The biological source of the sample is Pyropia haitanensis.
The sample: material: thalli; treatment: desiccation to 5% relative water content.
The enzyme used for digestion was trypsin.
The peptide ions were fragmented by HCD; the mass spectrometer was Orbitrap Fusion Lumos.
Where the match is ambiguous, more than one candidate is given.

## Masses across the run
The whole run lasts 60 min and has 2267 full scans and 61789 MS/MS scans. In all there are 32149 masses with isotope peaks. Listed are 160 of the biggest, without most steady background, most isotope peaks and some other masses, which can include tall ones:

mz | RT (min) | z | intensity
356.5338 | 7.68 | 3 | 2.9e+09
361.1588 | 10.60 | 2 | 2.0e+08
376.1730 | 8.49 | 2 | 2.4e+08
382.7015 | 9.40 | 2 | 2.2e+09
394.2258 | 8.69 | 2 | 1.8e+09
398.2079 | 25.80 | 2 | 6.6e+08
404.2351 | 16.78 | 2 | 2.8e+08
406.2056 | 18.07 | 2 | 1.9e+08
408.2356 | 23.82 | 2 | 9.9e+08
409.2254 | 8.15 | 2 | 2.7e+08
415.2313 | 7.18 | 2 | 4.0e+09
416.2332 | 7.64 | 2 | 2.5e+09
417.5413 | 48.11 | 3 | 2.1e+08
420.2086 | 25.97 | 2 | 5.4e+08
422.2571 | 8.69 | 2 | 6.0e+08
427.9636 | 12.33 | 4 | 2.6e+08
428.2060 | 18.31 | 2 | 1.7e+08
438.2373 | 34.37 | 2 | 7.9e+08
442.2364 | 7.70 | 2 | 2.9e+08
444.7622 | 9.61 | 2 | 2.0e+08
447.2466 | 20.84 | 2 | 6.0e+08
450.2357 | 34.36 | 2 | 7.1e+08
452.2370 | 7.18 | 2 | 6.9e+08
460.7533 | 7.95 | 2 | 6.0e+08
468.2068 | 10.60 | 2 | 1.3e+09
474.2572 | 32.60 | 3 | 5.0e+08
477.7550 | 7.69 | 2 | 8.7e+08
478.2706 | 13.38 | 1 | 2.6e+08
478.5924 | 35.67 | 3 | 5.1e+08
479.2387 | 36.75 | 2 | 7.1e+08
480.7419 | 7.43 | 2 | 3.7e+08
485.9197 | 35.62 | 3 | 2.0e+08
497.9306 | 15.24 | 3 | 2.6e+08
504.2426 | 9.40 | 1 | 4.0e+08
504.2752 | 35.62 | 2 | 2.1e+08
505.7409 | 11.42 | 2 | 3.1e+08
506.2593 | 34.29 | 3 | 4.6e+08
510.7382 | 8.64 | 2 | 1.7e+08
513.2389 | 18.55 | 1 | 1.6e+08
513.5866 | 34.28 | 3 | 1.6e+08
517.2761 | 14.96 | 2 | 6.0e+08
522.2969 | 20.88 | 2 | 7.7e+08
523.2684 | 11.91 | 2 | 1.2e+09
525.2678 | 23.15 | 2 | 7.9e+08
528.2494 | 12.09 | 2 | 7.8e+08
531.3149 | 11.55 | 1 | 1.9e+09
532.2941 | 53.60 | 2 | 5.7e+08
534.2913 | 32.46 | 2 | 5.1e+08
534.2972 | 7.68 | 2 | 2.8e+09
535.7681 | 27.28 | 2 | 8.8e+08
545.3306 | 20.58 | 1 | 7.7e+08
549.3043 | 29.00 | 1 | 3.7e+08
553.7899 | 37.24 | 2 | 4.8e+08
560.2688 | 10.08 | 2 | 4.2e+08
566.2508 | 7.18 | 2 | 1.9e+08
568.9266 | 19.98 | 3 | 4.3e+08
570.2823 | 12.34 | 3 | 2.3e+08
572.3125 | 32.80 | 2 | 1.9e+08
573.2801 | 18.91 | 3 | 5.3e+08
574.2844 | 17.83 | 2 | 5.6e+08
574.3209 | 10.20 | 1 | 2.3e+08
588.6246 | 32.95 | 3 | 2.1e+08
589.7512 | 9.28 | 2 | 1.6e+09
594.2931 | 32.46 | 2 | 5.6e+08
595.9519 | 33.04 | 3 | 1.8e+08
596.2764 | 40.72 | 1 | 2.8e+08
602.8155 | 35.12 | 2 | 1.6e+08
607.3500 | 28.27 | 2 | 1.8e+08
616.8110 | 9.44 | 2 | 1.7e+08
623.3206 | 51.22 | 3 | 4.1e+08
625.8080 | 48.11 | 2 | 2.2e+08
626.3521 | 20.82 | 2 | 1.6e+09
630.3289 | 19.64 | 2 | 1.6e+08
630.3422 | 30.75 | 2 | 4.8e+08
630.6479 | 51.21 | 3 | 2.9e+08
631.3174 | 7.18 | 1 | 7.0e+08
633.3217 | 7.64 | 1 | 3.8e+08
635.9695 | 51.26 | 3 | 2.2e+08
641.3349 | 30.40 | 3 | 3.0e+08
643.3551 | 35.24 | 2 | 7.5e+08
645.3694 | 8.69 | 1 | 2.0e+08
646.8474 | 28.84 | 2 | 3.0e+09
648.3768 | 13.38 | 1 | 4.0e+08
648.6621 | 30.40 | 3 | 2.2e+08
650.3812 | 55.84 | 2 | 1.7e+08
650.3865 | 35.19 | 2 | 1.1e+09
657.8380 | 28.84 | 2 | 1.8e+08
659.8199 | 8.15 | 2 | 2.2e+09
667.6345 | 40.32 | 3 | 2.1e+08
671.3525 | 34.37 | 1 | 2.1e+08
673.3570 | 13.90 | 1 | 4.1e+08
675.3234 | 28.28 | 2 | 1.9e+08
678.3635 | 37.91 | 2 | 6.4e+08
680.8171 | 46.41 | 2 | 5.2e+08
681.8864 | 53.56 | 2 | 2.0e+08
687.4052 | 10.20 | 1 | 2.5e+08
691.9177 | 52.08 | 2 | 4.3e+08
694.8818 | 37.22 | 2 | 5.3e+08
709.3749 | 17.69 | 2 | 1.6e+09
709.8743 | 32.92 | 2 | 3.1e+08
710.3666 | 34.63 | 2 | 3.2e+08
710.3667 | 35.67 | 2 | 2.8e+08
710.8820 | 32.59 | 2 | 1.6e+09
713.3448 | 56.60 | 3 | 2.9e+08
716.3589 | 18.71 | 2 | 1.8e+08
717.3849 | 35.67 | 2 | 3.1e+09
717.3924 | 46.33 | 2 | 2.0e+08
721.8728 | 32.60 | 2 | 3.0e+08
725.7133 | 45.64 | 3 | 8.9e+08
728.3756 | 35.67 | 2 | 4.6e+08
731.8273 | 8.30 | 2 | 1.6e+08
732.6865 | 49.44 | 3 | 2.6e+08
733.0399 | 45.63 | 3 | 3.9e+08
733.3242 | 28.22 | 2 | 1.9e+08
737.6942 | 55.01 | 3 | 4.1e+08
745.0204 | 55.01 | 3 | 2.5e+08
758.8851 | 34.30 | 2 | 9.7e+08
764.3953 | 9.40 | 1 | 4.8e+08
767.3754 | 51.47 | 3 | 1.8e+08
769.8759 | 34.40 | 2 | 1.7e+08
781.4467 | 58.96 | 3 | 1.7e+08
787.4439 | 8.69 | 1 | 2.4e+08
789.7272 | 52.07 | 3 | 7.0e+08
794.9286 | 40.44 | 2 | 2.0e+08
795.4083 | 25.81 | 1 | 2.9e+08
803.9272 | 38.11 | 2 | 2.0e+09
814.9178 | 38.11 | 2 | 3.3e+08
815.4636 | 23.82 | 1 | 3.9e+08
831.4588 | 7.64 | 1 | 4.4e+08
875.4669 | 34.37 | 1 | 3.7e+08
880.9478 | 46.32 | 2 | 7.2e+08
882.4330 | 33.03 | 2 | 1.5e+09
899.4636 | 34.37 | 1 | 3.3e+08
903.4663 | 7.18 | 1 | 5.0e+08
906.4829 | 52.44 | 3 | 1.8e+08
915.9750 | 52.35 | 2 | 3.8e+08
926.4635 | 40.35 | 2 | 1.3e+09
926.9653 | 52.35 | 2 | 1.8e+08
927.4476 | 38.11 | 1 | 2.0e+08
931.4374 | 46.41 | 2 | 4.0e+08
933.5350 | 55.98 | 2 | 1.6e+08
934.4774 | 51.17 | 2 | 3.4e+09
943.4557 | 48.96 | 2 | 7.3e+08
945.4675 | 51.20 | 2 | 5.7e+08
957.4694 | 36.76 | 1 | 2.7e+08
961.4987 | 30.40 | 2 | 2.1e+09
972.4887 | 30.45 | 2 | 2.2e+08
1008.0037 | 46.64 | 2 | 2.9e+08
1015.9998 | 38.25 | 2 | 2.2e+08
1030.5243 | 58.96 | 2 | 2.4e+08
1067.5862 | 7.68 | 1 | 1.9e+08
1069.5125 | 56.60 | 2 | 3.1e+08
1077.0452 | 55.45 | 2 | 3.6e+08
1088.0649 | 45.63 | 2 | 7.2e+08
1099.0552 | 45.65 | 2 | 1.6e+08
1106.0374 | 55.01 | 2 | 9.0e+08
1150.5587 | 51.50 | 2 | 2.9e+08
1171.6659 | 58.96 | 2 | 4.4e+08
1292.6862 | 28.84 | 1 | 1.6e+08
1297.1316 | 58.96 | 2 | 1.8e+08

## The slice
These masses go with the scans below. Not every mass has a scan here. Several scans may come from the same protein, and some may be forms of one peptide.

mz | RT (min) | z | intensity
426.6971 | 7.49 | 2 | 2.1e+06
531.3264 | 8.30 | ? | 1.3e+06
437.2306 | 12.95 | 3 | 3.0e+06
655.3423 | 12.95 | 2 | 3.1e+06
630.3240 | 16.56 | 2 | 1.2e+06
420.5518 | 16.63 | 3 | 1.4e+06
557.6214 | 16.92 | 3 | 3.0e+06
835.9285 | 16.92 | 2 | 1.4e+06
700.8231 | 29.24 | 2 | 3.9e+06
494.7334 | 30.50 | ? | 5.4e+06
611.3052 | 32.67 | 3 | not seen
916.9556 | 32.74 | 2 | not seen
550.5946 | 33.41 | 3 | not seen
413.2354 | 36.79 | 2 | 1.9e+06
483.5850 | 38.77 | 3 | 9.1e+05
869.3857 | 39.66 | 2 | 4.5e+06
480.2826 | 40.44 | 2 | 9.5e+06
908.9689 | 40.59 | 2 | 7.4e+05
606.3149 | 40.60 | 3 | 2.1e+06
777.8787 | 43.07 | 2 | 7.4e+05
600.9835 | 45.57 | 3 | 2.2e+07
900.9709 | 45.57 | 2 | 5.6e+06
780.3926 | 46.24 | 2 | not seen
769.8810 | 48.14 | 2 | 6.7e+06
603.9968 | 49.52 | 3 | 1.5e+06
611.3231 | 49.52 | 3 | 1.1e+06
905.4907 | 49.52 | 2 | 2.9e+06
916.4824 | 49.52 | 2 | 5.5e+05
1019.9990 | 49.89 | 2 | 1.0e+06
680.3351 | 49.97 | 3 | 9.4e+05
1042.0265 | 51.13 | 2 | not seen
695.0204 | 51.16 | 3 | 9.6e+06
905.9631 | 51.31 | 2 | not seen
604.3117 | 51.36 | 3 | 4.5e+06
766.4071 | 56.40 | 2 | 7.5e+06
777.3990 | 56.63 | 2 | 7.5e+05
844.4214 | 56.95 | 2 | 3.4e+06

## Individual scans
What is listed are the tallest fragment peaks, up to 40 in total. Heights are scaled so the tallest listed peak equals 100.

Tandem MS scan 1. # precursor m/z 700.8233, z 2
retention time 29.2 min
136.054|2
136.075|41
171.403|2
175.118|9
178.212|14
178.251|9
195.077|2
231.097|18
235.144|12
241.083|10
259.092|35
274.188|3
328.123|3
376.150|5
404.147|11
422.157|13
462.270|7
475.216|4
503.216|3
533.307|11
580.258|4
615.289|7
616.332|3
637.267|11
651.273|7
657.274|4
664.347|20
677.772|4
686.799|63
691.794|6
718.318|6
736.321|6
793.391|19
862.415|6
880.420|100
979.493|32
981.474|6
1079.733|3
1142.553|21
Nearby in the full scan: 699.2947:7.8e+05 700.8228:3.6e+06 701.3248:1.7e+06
First choice: EEYVSEMASTVR
Match probability: 99%
Fragment assignments: 880.420 y8, 136.075 imm(Y), 259.092 b2, 979.493 y9, 1142.553 y10, 664.347 y6, 793.391 y7, 231.097 a2, 422.157 b3, 404.147 b3-H2O, 533.307 y5, 241.083 b2-H2O, 175.118 y1, 462.270 y4, 862.415 y8-H2O, 503.216 b4-H2O, 274.188 y2

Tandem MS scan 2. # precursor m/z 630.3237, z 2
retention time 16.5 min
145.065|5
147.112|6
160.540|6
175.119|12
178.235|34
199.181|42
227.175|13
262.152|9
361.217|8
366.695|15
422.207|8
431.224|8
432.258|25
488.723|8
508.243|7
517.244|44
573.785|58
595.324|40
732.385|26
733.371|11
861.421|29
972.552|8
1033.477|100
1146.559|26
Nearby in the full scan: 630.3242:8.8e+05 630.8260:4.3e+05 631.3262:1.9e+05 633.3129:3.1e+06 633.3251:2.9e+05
First choice: ILGDEHYAVSR
Match probability: 99%
Fragment assignments: 1033.477 y9, 573.785 y10 2+, 517.244 y9 2+, 199.181 a2, 595.324 y5, 861.421 y7, 732.385 y6, 1146.559 y10, 432.258 y4, 366.695 y6 2+, 227.175 b2, 175.119 y1, 262.152 y2, 422.207 y7-H2O 2+, 361.217 y3, 488.723 y8 2+, 508.243 y9-H2O 2+

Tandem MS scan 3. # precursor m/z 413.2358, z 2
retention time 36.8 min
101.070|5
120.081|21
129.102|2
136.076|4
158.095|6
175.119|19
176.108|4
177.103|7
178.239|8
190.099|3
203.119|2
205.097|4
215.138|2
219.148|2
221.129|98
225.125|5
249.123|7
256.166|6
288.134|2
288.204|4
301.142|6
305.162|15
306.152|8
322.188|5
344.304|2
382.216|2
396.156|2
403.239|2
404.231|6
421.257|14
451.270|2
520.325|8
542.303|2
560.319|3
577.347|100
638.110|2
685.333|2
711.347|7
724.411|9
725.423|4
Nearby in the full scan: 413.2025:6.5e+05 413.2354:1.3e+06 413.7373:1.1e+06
First choice: TFGVVFR
Match probability: 99%
Fragment assignments: 577.347 y5, 221.129 a2, 120.081 imm(F), 175.119 y1, 305.162 y2-NH3, 421.257 y3, 724.411 y6, 520.325 y4, 249.123 b2, 177.103 int FG-CO, 256.166 int GVV, 158.095 y1-NH3, 404.231 prec-H2O 2+, 322.188 y2, 205.097 int FG, 560.319 y5-NH3, 288.134 b3-H2O

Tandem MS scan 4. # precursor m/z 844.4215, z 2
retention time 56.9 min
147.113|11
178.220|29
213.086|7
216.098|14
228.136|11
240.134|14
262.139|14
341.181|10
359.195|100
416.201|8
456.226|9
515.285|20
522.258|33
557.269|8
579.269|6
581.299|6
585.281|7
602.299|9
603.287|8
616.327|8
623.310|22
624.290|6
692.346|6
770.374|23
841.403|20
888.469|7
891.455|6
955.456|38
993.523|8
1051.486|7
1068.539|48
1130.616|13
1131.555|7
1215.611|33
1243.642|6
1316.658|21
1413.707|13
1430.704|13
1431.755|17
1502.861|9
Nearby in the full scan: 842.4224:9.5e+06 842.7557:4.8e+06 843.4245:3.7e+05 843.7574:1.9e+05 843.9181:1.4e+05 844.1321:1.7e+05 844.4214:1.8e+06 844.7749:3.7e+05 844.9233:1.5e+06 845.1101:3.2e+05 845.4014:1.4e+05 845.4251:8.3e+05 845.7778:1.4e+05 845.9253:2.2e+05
First choice: GSLNTFLNAFTYPDK
Match probability: 99%
Fragment assignments: 359.195 y3, 1068.539 y9, 955.456 y8, 522.258 y4, 1215.611 y10, 770.374 y6, 623.310 y5, 1316.658 y11, 841.403 y7, 216.098 int NT, 240.134 b3-H2O, 262.139 y2, 1430.704 y12, 147.113 y1, 228.136 int LN, 341.181 y3-H2O, 602.299 b6-H2O, 603.287 b6-NH3, 213.086 int PD

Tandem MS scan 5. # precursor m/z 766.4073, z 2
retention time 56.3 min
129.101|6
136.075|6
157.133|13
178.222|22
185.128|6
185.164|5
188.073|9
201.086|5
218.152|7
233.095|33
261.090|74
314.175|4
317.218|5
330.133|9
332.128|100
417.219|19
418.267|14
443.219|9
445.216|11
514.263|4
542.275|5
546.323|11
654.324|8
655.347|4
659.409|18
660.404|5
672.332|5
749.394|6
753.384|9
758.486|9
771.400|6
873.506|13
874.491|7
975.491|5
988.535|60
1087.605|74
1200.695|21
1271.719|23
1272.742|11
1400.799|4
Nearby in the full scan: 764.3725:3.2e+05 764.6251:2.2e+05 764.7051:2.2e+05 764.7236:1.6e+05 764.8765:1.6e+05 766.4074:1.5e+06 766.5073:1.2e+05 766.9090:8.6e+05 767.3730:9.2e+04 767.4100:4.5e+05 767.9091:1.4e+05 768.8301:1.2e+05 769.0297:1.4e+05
First choice: MEAIVDDVLQTVAK
Match probability: 99%
Fragment assignments: 332.128 b3, 1087.605 y10, 261.090 b2, 988.535 y9, 233.095 a2, 1271.719 y12, 1200.695 y11, 417.219 a4, 659.409 y6, 418.267 y4, 873.506 y8, 157.133 int AI-CO, 445.216 b4, 546.323 y5, 758.486 y7, 330.133 int VDD, 218.152 y2, 185.128 int AI, 129.101 y1-H2O, 317.218 y3, 201.086 int EA, 314.175 int EAI

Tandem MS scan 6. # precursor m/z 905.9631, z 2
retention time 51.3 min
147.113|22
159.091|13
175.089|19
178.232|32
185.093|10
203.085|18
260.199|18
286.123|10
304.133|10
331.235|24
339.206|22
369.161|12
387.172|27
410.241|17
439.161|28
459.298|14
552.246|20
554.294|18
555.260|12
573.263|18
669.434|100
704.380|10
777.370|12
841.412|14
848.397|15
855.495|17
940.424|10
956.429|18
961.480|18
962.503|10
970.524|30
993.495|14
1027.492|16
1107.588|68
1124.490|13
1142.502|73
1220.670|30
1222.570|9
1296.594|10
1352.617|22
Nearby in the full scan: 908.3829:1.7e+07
First choice: AMTTWLHDADPLQALK
Match probability: 99%
Fragment assignments: 669.434 y6, 1142.502 b10, 1107.588 y10, 1220.670 y11, 970.524 y9, 439.161 int HDAD, 387.172 b4-H2O, 331.235 y3, 147.113 y1, 1352.617 b12, 339.206 int PLQ, 175.089 a2, 260.199 y2, 203.085 b2, 956.429 b8, 554.294 y10 2+, 855.495 y8, 410.241 int PLQA, 459.298 y4, 841.412 b7, 1124.490 b10-H2O, 159.091 imm(W), 286.123 b3-H2O, 304.133 b3

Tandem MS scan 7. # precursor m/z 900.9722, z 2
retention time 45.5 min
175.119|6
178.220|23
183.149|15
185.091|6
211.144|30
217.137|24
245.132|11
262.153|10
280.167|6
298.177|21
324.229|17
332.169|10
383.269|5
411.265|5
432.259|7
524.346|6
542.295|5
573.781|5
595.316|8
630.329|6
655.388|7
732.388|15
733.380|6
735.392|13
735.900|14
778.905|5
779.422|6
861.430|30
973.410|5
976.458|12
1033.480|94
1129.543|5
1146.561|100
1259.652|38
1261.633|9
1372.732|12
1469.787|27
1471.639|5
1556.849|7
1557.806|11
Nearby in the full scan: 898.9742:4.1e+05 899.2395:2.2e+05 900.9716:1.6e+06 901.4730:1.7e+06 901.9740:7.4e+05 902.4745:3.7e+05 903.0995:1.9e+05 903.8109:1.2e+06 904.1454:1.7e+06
Compared with scan 2, this peptide measures about 541.30 Da heavier. Recurring here: that scan's y2, y4, y5, y6, y7, y9, y10 and y10 2+.
First choice: MLSPLILGDEHYAVSR
Match probability: 99%
Fragment assignments: 1146.561 y10, 1033.480 y9, 1259.652 y11, 861.430 y7, 211.144 int PL, 1469.787 y13, 217.137 a2, 298.177 int LSP, 324.229 int PLI, 732.388 y6, 183.149 int PL-CO, 735.900 y13 2+ isotope, 735.392 y13 2+, 1372.732 y12, 976.458 y8, 245.132 b2, 262.153 y2, 332.169 b3, 595.316 y5, 1556.849 y14, 432.259 y4, 655.388 b6, 185.091 int SP, 175.119 y1, 280.167 int LSP-H2O, 630.329 y11 2+, 778.905 y14 2+, 573.781 y10 2+, 411.265 int LSPL, 542.295 b5, 1129.543 y10-NH3

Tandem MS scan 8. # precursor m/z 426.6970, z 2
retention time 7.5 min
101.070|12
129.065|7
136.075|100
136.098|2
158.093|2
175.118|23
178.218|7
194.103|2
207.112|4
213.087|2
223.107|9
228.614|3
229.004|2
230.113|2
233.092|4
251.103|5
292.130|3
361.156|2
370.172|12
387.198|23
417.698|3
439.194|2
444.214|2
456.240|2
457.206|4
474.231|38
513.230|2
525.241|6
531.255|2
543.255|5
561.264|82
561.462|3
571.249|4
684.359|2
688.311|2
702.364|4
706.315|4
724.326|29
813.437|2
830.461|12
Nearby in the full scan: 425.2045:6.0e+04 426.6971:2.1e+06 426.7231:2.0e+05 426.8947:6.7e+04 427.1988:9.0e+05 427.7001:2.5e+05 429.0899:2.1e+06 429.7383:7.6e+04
First choice: GAYSSPDR
Match probability: 99%
Fragment assignments: 136.075 imm(Y), 561.264 y5, 474.231 y4, 724.326 y6, 175.118 y1, 387.198 y3, 101.070 a2, 370.172 y3-NH3, 223.107 int YS-CO, 129.065 b2, 251.103 int YS, 543.255 y5-H2O, 706.315 y6-H2O, 457.206 y4-NH3, 233.092 int YS-H2O, 292.130 b3, 228.614 y4-H2O 2+, 213.087 int PD, 361.156 b4-H2O, 158.093 y1-NH3

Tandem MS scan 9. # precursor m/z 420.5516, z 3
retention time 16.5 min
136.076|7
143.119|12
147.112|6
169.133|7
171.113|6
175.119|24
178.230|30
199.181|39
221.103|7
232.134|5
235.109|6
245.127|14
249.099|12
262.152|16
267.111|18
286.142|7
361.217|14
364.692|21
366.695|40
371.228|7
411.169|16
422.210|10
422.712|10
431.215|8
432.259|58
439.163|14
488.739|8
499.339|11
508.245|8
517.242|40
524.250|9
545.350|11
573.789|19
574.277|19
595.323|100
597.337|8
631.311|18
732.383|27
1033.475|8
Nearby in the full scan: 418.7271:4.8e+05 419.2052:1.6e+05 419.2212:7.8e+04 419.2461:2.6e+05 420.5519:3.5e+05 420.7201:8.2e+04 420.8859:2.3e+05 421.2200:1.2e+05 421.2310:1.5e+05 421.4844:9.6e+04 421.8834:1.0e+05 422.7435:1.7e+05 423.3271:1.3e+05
Same neutral mass as scan 2, in a different charge state and at about the same time. Recurring here: scan 2's y3, y4, y5, y6, y6 2+, y9, y9 2+ and y10 2+.
First choice: ILGDEHYAVSR
Match probability: 99%
Fragment assignments: 595.323 y5, 432.259 y4, 517.242 y9 2+, 366.695 y6 2+, 199.181 a2, 732.383 y6, 175.119 y1, 573.789 y10 2+, 267.111 int EH, 262.152 y2, 245.127 y2-NH3, 439.163 int GDEH, 361.217 y3, 249.099 int EH-H2O, 143.119 int LG-CO, 422.712 y7-H2O 2+ isotope, 422.210 y7-H2O 2+, 1033.475 y9, 431.215 y7 2+, 136.076 imm(Y), 286.142 int LGD, 235.109 int YA, 171.113 int LG

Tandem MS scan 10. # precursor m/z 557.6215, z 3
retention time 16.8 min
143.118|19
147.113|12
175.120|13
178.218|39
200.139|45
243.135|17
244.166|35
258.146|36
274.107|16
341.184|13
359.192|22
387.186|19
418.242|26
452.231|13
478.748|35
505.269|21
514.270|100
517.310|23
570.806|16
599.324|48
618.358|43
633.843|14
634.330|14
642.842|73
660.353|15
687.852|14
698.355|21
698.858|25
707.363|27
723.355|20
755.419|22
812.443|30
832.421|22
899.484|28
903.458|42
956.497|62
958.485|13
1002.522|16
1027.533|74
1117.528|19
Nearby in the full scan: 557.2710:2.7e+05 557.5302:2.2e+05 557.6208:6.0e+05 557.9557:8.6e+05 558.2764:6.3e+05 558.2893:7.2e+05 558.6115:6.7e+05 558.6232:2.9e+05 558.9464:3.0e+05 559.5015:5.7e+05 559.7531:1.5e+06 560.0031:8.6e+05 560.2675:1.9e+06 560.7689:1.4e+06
First choice: SGLESGIAGSGHTVAATR
Match probability: 99%
Fragment assignments: 514.270 y11 2+, 1027.533 y11, 642.842 y14 2+, 956.497 y10, 599.324 y13 2+, 618.358 y6, 258.146 b3, 478.748 y10 2+, 812.443 y8, 899.484 y9, 707.363 y15 2+, 418.242 y4, 698.858 y15-NH3 2+, 517.310 y5, 755.419 y7, 359.192 a4, 505.269 y11-H2O 2+, 698.355 b16 2+, 387.186 b4, 243.135 int LE, 274.107 int ESG, 570.806 y12 2+, 633.843 y14-H2O 2+, 634.330 y14-NH3 2+, 175.120 y1

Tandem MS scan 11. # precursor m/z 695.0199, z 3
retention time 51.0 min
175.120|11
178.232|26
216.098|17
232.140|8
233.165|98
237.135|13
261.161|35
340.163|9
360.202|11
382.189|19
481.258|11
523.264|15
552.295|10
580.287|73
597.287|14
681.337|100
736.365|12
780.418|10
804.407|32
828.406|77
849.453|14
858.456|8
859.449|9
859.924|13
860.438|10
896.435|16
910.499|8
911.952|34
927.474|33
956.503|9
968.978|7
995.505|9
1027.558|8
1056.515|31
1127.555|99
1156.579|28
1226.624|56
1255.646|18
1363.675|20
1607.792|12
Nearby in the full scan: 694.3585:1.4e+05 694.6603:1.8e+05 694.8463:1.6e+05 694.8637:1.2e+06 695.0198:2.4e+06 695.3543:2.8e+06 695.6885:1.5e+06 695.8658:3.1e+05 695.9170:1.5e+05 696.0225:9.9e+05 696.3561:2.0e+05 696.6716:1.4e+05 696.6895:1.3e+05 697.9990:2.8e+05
First choice: FLSQPFHVAEVFTGYQGR
Match probability: 99%
Fragment assignments: 681.337 y6, 1127.555 y10, 233.165 a2, 828.406 y7, 580.287 y5, 1226.624 y11, 261.161 b2, 911.952 y16 2+, 927.474 y8, 804.407 y14 2+, 1056.515 y9, 1156.579 b10, 1363.675 y12, 382.189 int PFH, 1255.646 b11, 216.098 int SQ, 523.264 y4, 237.135 int HV, 859.924 y15-NH3 2+, 1607.792 y14, 481.258 int PFHV, 360.202 y3, 175.120 y1, 552.295 int PFHVA, 956.503 b8, 232.140 y2

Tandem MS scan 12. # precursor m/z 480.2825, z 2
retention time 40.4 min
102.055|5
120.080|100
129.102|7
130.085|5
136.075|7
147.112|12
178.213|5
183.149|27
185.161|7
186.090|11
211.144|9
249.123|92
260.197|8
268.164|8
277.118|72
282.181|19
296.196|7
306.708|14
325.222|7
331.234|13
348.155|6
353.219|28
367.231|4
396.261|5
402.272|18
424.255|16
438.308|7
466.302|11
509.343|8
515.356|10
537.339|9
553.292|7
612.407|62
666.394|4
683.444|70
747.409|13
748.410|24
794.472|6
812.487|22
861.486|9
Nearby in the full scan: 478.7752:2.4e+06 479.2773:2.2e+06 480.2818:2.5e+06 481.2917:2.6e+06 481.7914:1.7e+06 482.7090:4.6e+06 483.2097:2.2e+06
First choice: FEAPLAALK
Match probability: 99%
Fragment assignments: 120.080 imm(F), 249.123 a2, 277.118 b2, 683.444 y7, 612.407 y6, 353.219 int APLA, 183.149 int PL-CO, 812.487 y8, 282.181 int APL, 402.272 y4, 306.708 y6 2+, 331.234 y3, 147.112 y1, 466.302 int PLAAL, 515.356 y5, 211.144 int PL, 260.197 y2, 129.102 y1-H2O, 348.155 b3, 794.472 y8-H2O, 130.085 y1-NH3, 102.055 imm(E)

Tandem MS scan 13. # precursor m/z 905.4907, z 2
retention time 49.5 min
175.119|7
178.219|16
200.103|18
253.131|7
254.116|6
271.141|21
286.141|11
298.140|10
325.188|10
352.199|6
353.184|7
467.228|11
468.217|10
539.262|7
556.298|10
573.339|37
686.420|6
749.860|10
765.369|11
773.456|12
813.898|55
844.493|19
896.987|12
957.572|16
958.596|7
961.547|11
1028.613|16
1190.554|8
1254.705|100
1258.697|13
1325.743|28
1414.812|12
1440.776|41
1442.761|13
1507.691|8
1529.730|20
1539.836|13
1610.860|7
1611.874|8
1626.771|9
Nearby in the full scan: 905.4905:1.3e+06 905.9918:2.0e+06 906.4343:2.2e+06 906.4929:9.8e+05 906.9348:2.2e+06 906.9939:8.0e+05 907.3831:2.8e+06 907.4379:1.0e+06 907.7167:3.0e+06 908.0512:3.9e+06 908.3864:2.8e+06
First choice: QAAVDAPEALASIPSLTR
Match probability: 99%
Fragment assignments: 1254.705 y12, 1440.776 y14, 573.339 y5, 1325.743 y13, 271.141 b3, 844.493 y8, 200.103 b2, 1028.613 y10, 957.572 y9, 1539.836 y15, 773.456 y7, 896.987 prec-NH3 2+, 467.228 b5-H2O, 286.141 int AVD, 468.217 b5-NH3, 298.140 int APE, 1611.874 y16 isotope, 353.184 b4-NH3, 253.131 b3-H2O, 1610.860 y16, 175.119 y1, 254.116 b3-NH3, 352.199 b4-H2O, 686.420 y6

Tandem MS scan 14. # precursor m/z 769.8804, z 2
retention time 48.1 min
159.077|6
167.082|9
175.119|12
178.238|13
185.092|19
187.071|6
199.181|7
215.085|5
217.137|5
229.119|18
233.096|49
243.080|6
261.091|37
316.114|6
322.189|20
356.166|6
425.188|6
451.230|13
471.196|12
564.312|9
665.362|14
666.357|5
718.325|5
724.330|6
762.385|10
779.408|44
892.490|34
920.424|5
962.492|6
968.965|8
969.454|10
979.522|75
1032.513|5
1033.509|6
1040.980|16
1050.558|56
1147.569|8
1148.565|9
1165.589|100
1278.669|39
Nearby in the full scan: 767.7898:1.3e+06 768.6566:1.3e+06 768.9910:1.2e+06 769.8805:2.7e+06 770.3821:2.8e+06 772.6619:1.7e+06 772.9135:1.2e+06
First choice: EMIDASLNTIEFR
Match probability: 99%
Fragment assignments: 1165.589 y10, 979.522 y8, 1050.558 y9, 233.096 a2, 779.408 y6, 1278.669 y11, 261.091 b2, 892.490 y7, 322.189 y2, 229.119 int ID, 665.362 y5, 451.230 y3, 175.119 y1, 471.196 b4-H2O, 762.385 y6-NH3, 1148.565 y10-NH3, 564.312 y4, 1147.569 y10-H2O, 962.492 y8-NH3, 187.071 int DA, 356.166 b3-H2O, 159.077 int AS, 243.080 b2-H2O

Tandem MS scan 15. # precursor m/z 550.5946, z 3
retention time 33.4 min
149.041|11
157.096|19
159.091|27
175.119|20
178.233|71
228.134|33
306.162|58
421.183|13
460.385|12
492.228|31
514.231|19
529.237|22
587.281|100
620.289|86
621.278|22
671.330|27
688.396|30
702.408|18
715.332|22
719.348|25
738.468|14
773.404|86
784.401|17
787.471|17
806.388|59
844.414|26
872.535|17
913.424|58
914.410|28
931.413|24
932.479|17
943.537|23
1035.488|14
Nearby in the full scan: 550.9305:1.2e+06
First choice: RIDSDWASVQADMR
Match probability: 98%
Fragment assignments: 587.281 b5, 620.289 y5, 806.388 y7, 306.162 y2, 913.424 b8-H2O, 228.134 int VQ, 492.228 y4, 914.410 b8-NH3, 159.091 imm(W), 719.348 y6, 931.413 b8, 175.119 y1, 421.183 y3

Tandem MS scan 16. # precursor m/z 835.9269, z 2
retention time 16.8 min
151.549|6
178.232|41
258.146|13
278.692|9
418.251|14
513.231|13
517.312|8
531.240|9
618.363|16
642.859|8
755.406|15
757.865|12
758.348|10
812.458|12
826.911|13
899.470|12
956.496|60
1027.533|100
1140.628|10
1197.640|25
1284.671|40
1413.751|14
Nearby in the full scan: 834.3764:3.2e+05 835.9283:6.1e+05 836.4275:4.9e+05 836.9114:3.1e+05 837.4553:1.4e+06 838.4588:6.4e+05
The same neutral mass as scan 10, in a different charge state and at about the same time. Shared peaks include that scan's b3, y5, y6, y9, y10 and y11.
First choice: SGLESGIAGSGHTVAATR
Match probability: 99%
Fragment assignments: 1027.533 y11, 956.496 y10, 1284.671 y14, 1197.640 y13, 618.363 y6, 258.146 b3, 513.231 b6-H2O, 899.470 y9, 1140.628 y12, 531.240 b6, 517.312 y5

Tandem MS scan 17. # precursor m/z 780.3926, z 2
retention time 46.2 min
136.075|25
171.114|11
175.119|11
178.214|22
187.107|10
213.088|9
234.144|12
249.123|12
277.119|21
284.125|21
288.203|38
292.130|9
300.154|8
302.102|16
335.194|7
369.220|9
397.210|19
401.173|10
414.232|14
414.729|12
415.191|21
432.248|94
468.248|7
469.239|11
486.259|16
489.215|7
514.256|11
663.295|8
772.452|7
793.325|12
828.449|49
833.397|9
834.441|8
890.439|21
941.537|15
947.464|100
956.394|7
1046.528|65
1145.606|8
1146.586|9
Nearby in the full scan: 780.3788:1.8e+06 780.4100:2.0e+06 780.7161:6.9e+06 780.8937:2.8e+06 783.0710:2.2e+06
First choice: LGEDVVGGGLEMDLR
Match probability: 99%
Fragment assignments: 947.464 y9, 1046.528 y10, 288.203 y2, 415.191 b4, 890.439 y8, 486.259 a5, 514.256 b5, 175.119 y1, 171.114 b2, 1145.606 y11, 300.154 b3

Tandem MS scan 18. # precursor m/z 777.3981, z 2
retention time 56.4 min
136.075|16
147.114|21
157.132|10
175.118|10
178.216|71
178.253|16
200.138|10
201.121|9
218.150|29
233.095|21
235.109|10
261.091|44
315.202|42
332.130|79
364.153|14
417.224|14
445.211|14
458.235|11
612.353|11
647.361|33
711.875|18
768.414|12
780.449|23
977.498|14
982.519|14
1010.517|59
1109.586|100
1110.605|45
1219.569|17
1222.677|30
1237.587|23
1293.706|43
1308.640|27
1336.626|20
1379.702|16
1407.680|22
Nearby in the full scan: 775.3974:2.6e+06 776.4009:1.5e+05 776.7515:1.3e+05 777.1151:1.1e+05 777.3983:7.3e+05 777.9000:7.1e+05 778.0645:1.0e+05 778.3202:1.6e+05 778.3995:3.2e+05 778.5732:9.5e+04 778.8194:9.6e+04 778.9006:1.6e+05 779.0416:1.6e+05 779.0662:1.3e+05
Against scan 5, this peptide measures about 21.98 Da heavier. Recurring here: that scan's b2, b3, b4 and y2. Shifted by that mass: that scan's y9 to 1010.517, y10 to 1109.586, y11 to 1222.677, y12 to 1293.706.
First choice: MEAIVDDVLQTVAK and a sodium ion in place of a proton (+21.982 Da), position not fixed by the fragments
Match probability: 90%
Fragment assignments: 1109.586 y10, 332.130 b3, 1010.517 y9, 261.091 b2, 1293.706 y12, 647.361 y12 2+, 1222.677 y11, 218.150 y2, 1237.587 b11, 1407.680 b13, 147.114 y1, 233.095 a2, 1336.626 b12, 711.875 y13 2+, 1219.569 b11-H2O, 445.211 b4, 201.121 y2-NH3

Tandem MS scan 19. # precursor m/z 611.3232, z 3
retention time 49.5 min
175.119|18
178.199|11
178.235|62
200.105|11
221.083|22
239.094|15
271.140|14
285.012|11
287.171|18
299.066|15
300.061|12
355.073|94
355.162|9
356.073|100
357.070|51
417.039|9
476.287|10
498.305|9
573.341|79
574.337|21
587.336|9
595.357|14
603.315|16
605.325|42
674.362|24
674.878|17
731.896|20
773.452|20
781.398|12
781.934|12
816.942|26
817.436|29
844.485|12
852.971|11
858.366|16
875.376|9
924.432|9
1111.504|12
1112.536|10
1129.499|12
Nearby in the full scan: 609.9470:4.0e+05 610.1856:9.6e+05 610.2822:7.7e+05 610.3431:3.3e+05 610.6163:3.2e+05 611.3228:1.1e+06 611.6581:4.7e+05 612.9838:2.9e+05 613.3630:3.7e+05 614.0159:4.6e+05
Compared with scan 13, the neutral mass is about 21.98 Da heavier. Recurring here: scan 13's b2, b3, y1, y5, y7 and y8.
First choice: QAAVDAPEALASIPSLTR + a sodium ion in place of a proton (+21.982 Da) (site open)
Match probability: 90%
Fragment assignments: 573.341 y5, 605.325 prec-H2O 3+, 817.436 y16 2+ isotope, 816.942 y16 2+, 674.362 y13 2+, 773.452 y7, 287.171 y5 2+, 175.119 y1, 858.366 b9-NH3, 271.140 b3, 844.485 y8, 1129.499 b12-NH3, 200.105 b2, 476.287 y4, 875.376 b9

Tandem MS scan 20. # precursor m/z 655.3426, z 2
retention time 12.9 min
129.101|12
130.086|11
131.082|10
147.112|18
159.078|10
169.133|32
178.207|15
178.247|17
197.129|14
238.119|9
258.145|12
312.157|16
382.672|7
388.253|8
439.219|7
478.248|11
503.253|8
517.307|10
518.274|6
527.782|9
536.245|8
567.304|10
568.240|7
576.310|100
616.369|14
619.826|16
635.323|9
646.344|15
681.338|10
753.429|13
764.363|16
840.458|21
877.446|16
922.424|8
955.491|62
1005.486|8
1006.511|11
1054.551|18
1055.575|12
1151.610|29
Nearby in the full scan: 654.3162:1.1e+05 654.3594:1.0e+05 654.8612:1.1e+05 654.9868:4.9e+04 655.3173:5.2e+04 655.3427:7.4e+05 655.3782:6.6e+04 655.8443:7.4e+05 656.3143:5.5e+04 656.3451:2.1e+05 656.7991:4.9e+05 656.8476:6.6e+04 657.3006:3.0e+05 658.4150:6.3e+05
First choice: no reliable match

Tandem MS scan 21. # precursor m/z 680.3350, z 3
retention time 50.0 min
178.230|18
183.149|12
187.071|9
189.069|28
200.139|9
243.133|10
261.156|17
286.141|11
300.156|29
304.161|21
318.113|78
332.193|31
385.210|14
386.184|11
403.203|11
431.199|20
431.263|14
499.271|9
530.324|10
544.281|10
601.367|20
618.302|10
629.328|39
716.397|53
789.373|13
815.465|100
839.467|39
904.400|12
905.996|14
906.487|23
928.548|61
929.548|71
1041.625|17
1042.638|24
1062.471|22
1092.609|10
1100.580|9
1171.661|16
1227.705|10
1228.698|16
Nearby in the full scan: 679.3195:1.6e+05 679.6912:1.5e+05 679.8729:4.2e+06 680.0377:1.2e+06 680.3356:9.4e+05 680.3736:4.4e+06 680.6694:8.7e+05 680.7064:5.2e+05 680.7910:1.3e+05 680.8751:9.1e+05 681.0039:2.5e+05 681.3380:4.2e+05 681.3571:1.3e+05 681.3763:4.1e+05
First choice: SSTFITQLVSADGNGPAMSR
Match probability: 60%
Competing matches: other (40%)
Fragment assignments: 1062.471 y11, 789.373 y8, 904.400 y9, 386.184 y8-H2O 2+, 618.302 y6

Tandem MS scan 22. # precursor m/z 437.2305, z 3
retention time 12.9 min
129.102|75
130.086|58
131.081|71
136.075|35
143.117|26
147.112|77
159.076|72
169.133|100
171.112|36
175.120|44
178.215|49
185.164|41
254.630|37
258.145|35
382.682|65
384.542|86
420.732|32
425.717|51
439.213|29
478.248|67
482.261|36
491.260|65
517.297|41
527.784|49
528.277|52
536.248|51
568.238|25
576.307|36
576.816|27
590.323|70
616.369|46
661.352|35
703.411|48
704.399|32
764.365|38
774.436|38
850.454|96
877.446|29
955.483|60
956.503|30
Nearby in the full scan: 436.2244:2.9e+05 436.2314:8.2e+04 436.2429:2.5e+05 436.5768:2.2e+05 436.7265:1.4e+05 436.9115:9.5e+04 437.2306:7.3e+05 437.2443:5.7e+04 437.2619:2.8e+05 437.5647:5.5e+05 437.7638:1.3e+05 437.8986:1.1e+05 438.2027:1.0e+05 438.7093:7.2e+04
First choice: no confident match

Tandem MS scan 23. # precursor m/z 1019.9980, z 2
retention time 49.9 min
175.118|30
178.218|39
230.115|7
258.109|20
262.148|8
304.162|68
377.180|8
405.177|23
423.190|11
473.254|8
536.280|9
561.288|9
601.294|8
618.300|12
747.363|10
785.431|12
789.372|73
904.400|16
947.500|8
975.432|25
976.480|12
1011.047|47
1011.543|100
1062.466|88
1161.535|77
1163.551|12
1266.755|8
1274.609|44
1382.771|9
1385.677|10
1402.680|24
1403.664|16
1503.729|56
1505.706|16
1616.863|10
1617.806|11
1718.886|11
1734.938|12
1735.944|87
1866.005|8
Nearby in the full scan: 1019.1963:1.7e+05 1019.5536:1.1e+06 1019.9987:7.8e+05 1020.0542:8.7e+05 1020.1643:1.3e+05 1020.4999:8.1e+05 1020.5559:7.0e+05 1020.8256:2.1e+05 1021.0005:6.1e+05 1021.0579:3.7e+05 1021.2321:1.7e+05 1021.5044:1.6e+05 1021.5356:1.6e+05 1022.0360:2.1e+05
First choice: SSTFITQLVSADGNGPAMSR
Match probability: 99%
Fragment assignments: 1062.466 y11, 1161.535 y12, 789.372 y8, 1503.729 y15, 1274.609 y13, 175.118 y1, 975.432 y10, 1402.680 y14, 405.177 b4-H2O, 258.109 b3-H2O, 904.400 y9, 1403.664 b14-H2O, 618.300 y6, 976.480 y19 2+, 423.190 b4, 747.363 b7-H2O, 561.288 y5, 536.280 b5, 262.148 y2, 230.115 int TQ

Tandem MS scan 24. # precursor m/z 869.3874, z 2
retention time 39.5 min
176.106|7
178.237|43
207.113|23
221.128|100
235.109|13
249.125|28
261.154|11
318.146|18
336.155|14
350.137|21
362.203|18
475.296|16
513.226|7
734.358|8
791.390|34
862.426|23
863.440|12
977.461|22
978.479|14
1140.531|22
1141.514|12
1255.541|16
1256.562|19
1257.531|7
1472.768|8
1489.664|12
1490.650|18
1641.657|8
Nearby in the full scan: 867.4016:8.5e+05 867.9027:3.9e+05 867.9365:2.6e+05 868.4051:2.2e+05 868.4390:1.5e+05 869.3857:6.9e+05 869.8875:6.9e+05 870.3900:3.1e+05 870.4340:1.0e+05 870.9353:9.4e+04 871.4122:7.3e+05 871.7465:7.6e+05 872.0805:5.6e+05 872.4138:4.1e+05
First choice: TFSYDYDAGAGDLTNK
Match probability: 90%
Fragment assignments: 221.128 a2, 249.125 b2, 350.137 int YDA, 318.146 b3-H2O, 362.203 y3, 475.296 y4, 336.155 b3, 1489.664 y14, 261.154 y2

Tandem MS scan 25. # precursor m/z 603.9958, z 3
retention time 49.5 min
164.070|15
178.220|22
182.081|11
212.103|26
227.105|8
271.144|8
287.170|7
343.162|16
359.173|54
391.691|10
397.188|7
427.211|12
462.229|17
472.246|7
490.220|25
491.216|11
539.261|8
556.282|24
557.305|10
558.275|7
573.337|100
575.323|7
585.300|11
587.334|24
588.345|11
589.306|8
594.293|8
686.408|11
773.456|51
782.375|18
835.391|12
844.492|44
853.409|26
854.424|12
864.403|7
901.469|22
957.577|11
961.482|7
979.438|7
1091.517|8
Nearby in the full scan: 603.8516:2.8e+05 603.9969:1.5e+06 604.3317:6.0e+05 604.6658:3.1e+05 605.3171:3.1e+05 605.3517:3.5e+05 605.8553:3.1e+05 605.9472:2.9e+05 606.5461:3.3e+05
The same neutral mass as scan 13, at another charge and at about the same time. Shared peaks include that scan's b3, y5, y7, y8 and y9.
First choice: QAAVDAPEALASIPSLTR
Match probability: 90%
Fragment assignments: 573.337 y5, 773.456 y7, 844.492 y8, 853.409 b9, 556.282 b6, 782.375 b8, 835.391 b9-H2O, 957.577 y9, 227.105 int PE, 271.144 b3, 287.170 y5 2+

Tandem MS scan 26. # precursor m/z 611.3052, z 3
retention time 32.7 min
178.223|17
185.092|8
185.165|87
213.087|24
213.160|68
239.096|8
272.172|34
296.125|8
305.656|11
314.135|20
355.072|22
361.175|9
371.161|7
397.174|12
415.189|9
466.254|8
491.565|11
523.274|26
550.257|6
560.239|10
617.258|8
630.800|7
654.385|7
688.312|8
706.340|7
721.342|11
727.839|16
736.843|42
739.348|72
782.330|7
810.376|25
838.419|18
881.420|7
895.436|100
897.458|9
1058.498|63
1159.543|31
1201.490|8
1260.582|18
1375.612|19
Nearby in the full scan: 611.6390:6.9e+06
First choice: VLFPDTTYGVESGGHPR
Match probability: 99%
Fragment assignments: 895.436 y9, 185.165 a2, 739.348 y7, 213.160 b2, 1058.498 y10, 736.843 y14 2+, 272.172 y2, 1159.543 y11, 523.274 y5, 810.376 y15 2+, 213.087 int PD, 314.135 int PDT, 1375.612 y13, 838.419 y8, 1260.582 y12, 727.839 y14-H2O 2+, 491.565 y14 3+, 305.656 y6 2+, 721.342 y7-H2O, 361.175 y7-H2O 2+, 688.312 y13 2+, 466.254 y4, 185.092 int PD-CO, 296.125 int PDT-H2O, 630.800 y12 2+

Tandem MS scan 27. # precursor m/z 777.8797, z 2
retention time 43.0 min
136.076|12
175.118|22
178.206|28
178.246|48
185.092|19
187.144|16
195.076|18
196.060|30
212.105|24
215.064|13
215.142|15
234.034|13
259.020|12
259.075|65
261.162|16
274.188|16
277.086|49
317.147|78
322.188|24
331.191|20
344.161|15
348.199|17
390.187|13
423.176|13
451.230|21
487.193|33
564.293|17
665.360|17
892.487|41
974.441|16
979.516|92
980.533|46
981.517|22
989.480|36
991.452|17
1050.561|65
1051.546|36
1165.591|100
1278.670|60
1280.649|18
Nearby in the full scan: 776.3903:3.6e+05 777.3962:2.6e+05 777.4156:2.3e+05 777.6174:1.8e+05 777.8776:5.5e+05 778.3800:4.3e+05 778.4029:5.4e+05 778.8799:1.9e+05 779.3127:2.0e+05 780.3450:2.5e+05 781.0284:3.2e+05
Compared with scan 14, the neutral mass is about 16.00 Da heavier. Shared peaks include scan 14's y2, y3, y5, y7, y8, y9, y10 and y11. Moved by the same mass: scan 14's b2 to 277.086.
First choice: EM[+15.9949]IDASLNTIEFR
Match probability: 99%
Fragment assignments: 1165.591 y10, 979.516 y8, 1050.561 y9, 259.075 b2-H2O, 1278.670 y11, 277.086 b2, 892.487 y7, 487.193 b4-H2O, 322.188 y2, 175.118 y1, 451.230 y3, 665.360 y5, 991.452 b9

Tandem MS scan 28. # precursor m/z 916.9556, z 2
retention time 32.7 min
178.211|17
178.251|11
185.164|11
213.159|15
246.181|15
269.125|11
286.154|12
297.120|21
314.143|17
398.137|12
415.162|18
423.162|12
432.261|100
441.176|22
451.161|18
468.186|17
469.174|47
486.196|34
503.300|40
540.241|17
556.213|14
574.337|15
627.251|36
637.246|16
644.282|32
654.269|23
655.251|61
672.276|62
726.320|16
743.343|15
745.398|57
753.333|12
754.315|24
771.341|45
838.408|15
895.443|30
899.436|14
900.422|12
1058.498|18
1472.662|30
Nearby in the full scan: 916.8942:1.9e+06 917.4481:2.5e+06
First choice: VLFPDTTYGVESGGHPR isolated at M+1
Match probability: 80%
Competing matches: other (20%)
Fragment assignments: 895.443 y9, 1472.662 y14, 1058.498 y10, 838.408 y8, 213.159 b2, 185.164 a2

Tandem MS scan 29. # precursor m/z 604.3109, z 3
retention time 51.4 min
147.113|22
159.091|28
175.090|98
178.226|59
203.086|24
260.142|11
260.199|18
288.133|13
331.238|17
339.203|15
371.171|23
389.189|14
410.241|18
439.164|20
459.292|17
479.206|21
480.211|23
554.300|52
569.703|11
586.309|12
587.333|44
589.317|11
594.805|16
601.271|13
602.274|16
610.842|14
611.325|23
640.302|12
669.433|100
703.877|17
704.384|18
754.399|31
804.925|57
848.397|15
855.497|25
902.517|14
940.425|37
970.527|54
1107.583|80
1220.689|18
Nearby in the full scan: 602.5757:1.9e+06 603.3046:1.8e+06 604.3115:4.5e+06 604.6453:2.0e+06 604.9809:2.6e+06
Same neutral mass as scan 6, at another charge and at about the same time. The peaks in common include scan 6's y2, y3, y4, y6, y8, y9, y10 and y10 2+.
First choice: AMTTWLHDADPLQALK
Match probability: 99%
Fragment assignments: 669.433 y6, 175.090 a2, 1107.583 y10, 804.925 y14 2+, 970.527 y9, 554.300 y10 2+, 754.399 y13 2+, 159.091 imm(W), 855.497 y8, 203.086 b2, 147.113 y1, 260.199 y2, 704.384 y12 2+ isotope, 410.241 int PLQA, 703.877 y12 2+, 331.238 y3, 459.292 y4, 339.203 int PLQ, 610.842 y11 2+, 288.133 int TW, 260.142 int TW-CO

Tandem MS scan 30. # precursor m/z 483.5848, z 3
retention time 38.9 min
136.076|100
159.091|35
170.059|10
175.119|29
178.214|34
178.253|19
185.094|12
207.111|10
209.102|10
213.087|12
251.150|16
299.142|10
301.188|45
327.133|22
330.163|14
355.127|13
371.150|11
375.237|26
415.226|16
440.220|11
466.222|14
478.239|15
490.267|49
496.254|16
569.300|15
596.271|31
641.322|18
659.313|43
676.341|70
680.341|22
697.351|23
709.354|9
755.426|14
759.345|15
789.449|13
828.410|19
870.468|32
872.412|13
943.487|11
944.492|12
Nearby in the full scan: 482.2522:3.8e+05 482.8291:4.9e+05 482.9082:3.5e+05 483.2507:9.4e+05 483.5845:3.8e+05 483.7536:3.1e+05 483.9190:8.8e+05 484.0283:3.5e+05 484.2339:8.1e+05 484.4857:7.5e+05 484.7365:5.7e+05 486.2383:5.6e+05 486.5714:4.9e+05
First choice: HLGTSYLWDTVR isolated at M+1
Match probability: 99%
Fragment assignments: 136.076 imm(Y), 676.341 y5, 490.267 y4, 659.313 b6, 159.091 imm(W), 175.119 y1, 375.237 y3, 251.150 b2, 496.254 b5, 478.239 b5-H2O, 330.163 b6 2+

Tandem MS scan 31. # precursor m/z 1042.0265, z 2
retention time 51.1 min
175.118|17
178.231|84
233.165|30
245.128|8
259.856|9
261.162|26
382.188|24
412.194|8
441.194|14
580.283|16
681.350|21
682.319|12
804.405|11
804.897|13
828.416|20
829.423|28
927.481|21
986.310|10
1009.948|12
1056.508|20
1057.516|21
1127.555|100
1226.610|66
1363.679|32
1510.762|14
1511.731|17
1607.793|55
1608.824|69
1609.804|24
The same neutral mass as scan 11, at another charge and at about the same time. The peaks in common include scan 11's y7, y8, y9, y10, y11, y12, y14 and y14 2+.
First choice: FLSQPFHVAEVFTGYQGR
Match probability: 99%
Fragment assignments: 1127.555 y10, 1226.610 y11, 1607.793 y14, 1363.679 y12, 233.165 a2, 261.162 b2, 382.188 int PFH, 927.481 y8, 1057.516 y9 isotope, 828.416 y7, 1056.508 y9, 175.118 y1, 580.283 y5, 1510.762 y13, 804.405 y14 2+, 245.128 int PF

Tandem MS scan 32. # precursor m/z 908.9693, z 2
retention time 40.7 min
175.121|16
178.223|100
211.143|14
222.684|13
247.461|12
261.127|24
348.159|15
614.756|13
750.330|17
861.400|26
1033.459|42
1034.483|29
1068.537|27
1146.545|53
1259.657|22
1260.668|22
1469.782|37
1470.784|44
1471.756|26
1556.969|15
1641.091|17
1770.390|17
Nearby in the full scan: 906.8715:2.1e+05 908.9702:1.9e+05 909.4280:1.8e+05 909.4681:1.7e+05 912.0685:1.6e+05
Relative to scan 7, the neutral mass is about 15.99 Da heavier. Shared peaks include that scan's y1, y9, y10, y11 and y13. Shifted by that mass: that scan's b2 to 261.127, b3 to 348.159.
First choice: M[+15.9949]LSPLILGDEHYAVSR
Match probability: 90%
Fragment assignments: 1146.545 y10, 1470.784 y13 isotope, 1033.459 y9, 1469.782 y13, 261.127 b2, 1260.668 y11 isotope, 1259.657 y11, 175.121 y1, 348.159 b3

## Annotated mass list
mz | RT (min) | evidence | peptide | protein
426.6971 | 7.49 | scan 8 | GAYSSPDR | Uncharacterized protein (A0ACC3BZK3)
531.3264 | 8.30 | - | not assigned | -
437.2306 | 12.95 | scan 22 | not assigned | -
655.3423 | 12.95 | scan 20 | not assigned | -
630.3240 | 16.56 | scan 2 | ILGDEHYAVSR | Uncharacterized protein (A0ACC3C0N1)
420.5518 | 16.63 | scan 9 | ILGDEHYAVSR | Uncharacterized protein (A0ACC3C0N1)
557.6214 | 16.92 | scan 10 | SGLESGIAGSGHTVAATR | Uncharacterized protein (A0ACC3BZK3)
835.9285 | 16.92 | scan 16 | SGLESGIAGSGHTVAATR | Uncharacterized protein (A0ACC3BZK3)
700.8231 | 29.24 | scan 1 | EEYVSEMASTVR | Uncharacterized protein (A0ACC3BZK3)
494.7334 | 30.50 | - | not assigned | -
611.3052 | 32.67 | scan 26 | VLFPDTTYGVESGGHPR | Uncharacterized protein (A0ACC3BZK3)
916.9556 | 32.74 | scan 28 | VLFPDTTYGVESGGHPR isolated at M+1 (uncertain) | Uncharacterized protein (A0ACC3BZK3), if the peptide is right
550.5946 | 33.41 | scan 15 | RIDSDWASVQADMR | Uncharacterized protein (A0ACC3BZK3)
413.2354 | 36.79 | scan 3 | TFGVVFR | Uncharacterized protein (A0ACC3BZK3)
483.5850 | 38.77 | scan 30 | HLGTSYLWDTVR isolated at M+1 | Uncharacterized protein (A0ACC3BZK3)
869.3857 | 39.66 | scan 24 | TFSYDYDAGAGDLTNK | Uncharacterized protein (A0ACC3BZK3)
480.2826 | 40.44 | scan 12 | FEAPLAALK | Uncharacterized protein (A0ACC3BZK3)
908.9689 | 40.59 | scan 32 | M[+15.9949]LSPLILGDEHYAVSR | Uncharacterized protein (A0ACC3C0N1)
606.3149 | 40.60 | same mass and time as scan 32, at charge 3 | M[+15.9949]LSPLILGDEHYAVSR | Uncharacterized protein (A0ACC3C0N1)
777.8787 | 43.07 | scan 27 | EM[+15.9949]IDASLNTIEFR | Uncharacterized protein (A0ACC3BZK3)
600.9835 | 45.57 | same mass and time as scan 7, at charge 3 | MLSPLILGDEHYAVSR | Uncharacterized protein (A0ACC3C0N1)
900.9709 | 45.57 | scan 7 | MLSPLILGDEHYAVSR | Uncharacterized protein (A0ACC3C0N1)
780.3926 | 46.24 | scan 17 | LGEDVVGGGLEMDLR | Uncharacterized protein (A0ACC3BZK3)
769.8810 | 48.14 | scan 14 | EMIDASLNTIEFR | Uncharacterized protein (A0ACC3BZK3)
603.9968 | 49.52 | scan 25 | QAAVDAPEALASIPSLTR | Uncharacterized protein (A0ACC3BZK3)
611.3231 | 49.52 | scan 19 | QAAVDAPEALASIPSLTR plus a sodium ion in place of a proton (+21.982 Da), site not determined | Uncharacterized protein (A0ACC3BZK3)
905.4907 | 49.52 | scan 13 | QAAVDAPEALASIPSLTR | Uncharacterized protein (A0ACC3BZK3)
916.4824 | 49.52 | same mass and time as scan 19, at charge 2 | QAAVDAPEALASIPSLTR and a sodium ion in place of a proton (+21.982 Da), position not fixed by the fragments | Uncharacterized protein (A0ACC3BZK3)
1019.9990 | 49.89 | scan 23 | SSTFITQLVSADGNGPAMSR | Uncharacterized protein (A0ACC3BZK3)
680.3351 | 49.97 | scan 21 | SSTFITQLVSADGNGPAMSR (uncertain) | Uncharacterized protein (A0ACC3BZK3), if the peptide is right
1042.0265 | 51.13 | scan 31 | FLSQPFHVAEVFTGYQGR | Uncharacterized protein (A0ACC3C0N1)
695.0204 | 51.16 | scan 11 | FLSQPFHVAEVFTGYQGR | Uncharacterized protein (A0ACC3C0N1)
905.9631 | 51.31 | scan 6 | AMTTWLHDADPLQALK | Uncharacterized protein (A0ACC3BZK3)
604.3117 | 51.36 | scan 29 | AMTTWLHDADPLQALK | Uncharacterized protein (A0ACC3BZK3)
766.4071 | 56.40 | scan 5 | MEAIVDDVLQTVAK | Uncharacterized protein (A0ACC3BZK3)
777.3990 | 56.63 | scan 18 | MEAIVDDVLQTVAK and a sodium ion in place of a proton (+21.982 Da), position not fixed by the fragments | Uncharacterized protein (A0ACC3BZK3)
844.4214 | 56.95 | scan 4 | GSLNTFLNAFTYPDK | Uncharacterized protein (A0ACC3BZK3)

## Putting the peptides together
- Scans 1, 3, 4, 5, 6, 8, 10, 12, 13, 14, 15, 16, 17, 18, 19, 23, 24, 25, 26, 27, 29 and 30: 16 peptides of Uncharacterized protein (I4F81_005478, A0ACC3BZK3, Pyropia yezoensis). These scans cover residues 52-63, 85-91, 127-141, 203-210, 219-235, 302-317, 364-378, 397-410, 416-428, 447-471, 544-561, 648-667, 710-727, 757-770 and 864-875 of its 1024 residues. Scans 21 and 28 may belong here too.
- Scans 2, 7, 9, 11, 31 and 32: 3 peptides of Uncharacterized protein (I4F81_006437, A0ACC3C0N1, Pyropia yezoensis). These scans cover residues 440-455 and 496-513 of its 564 residues.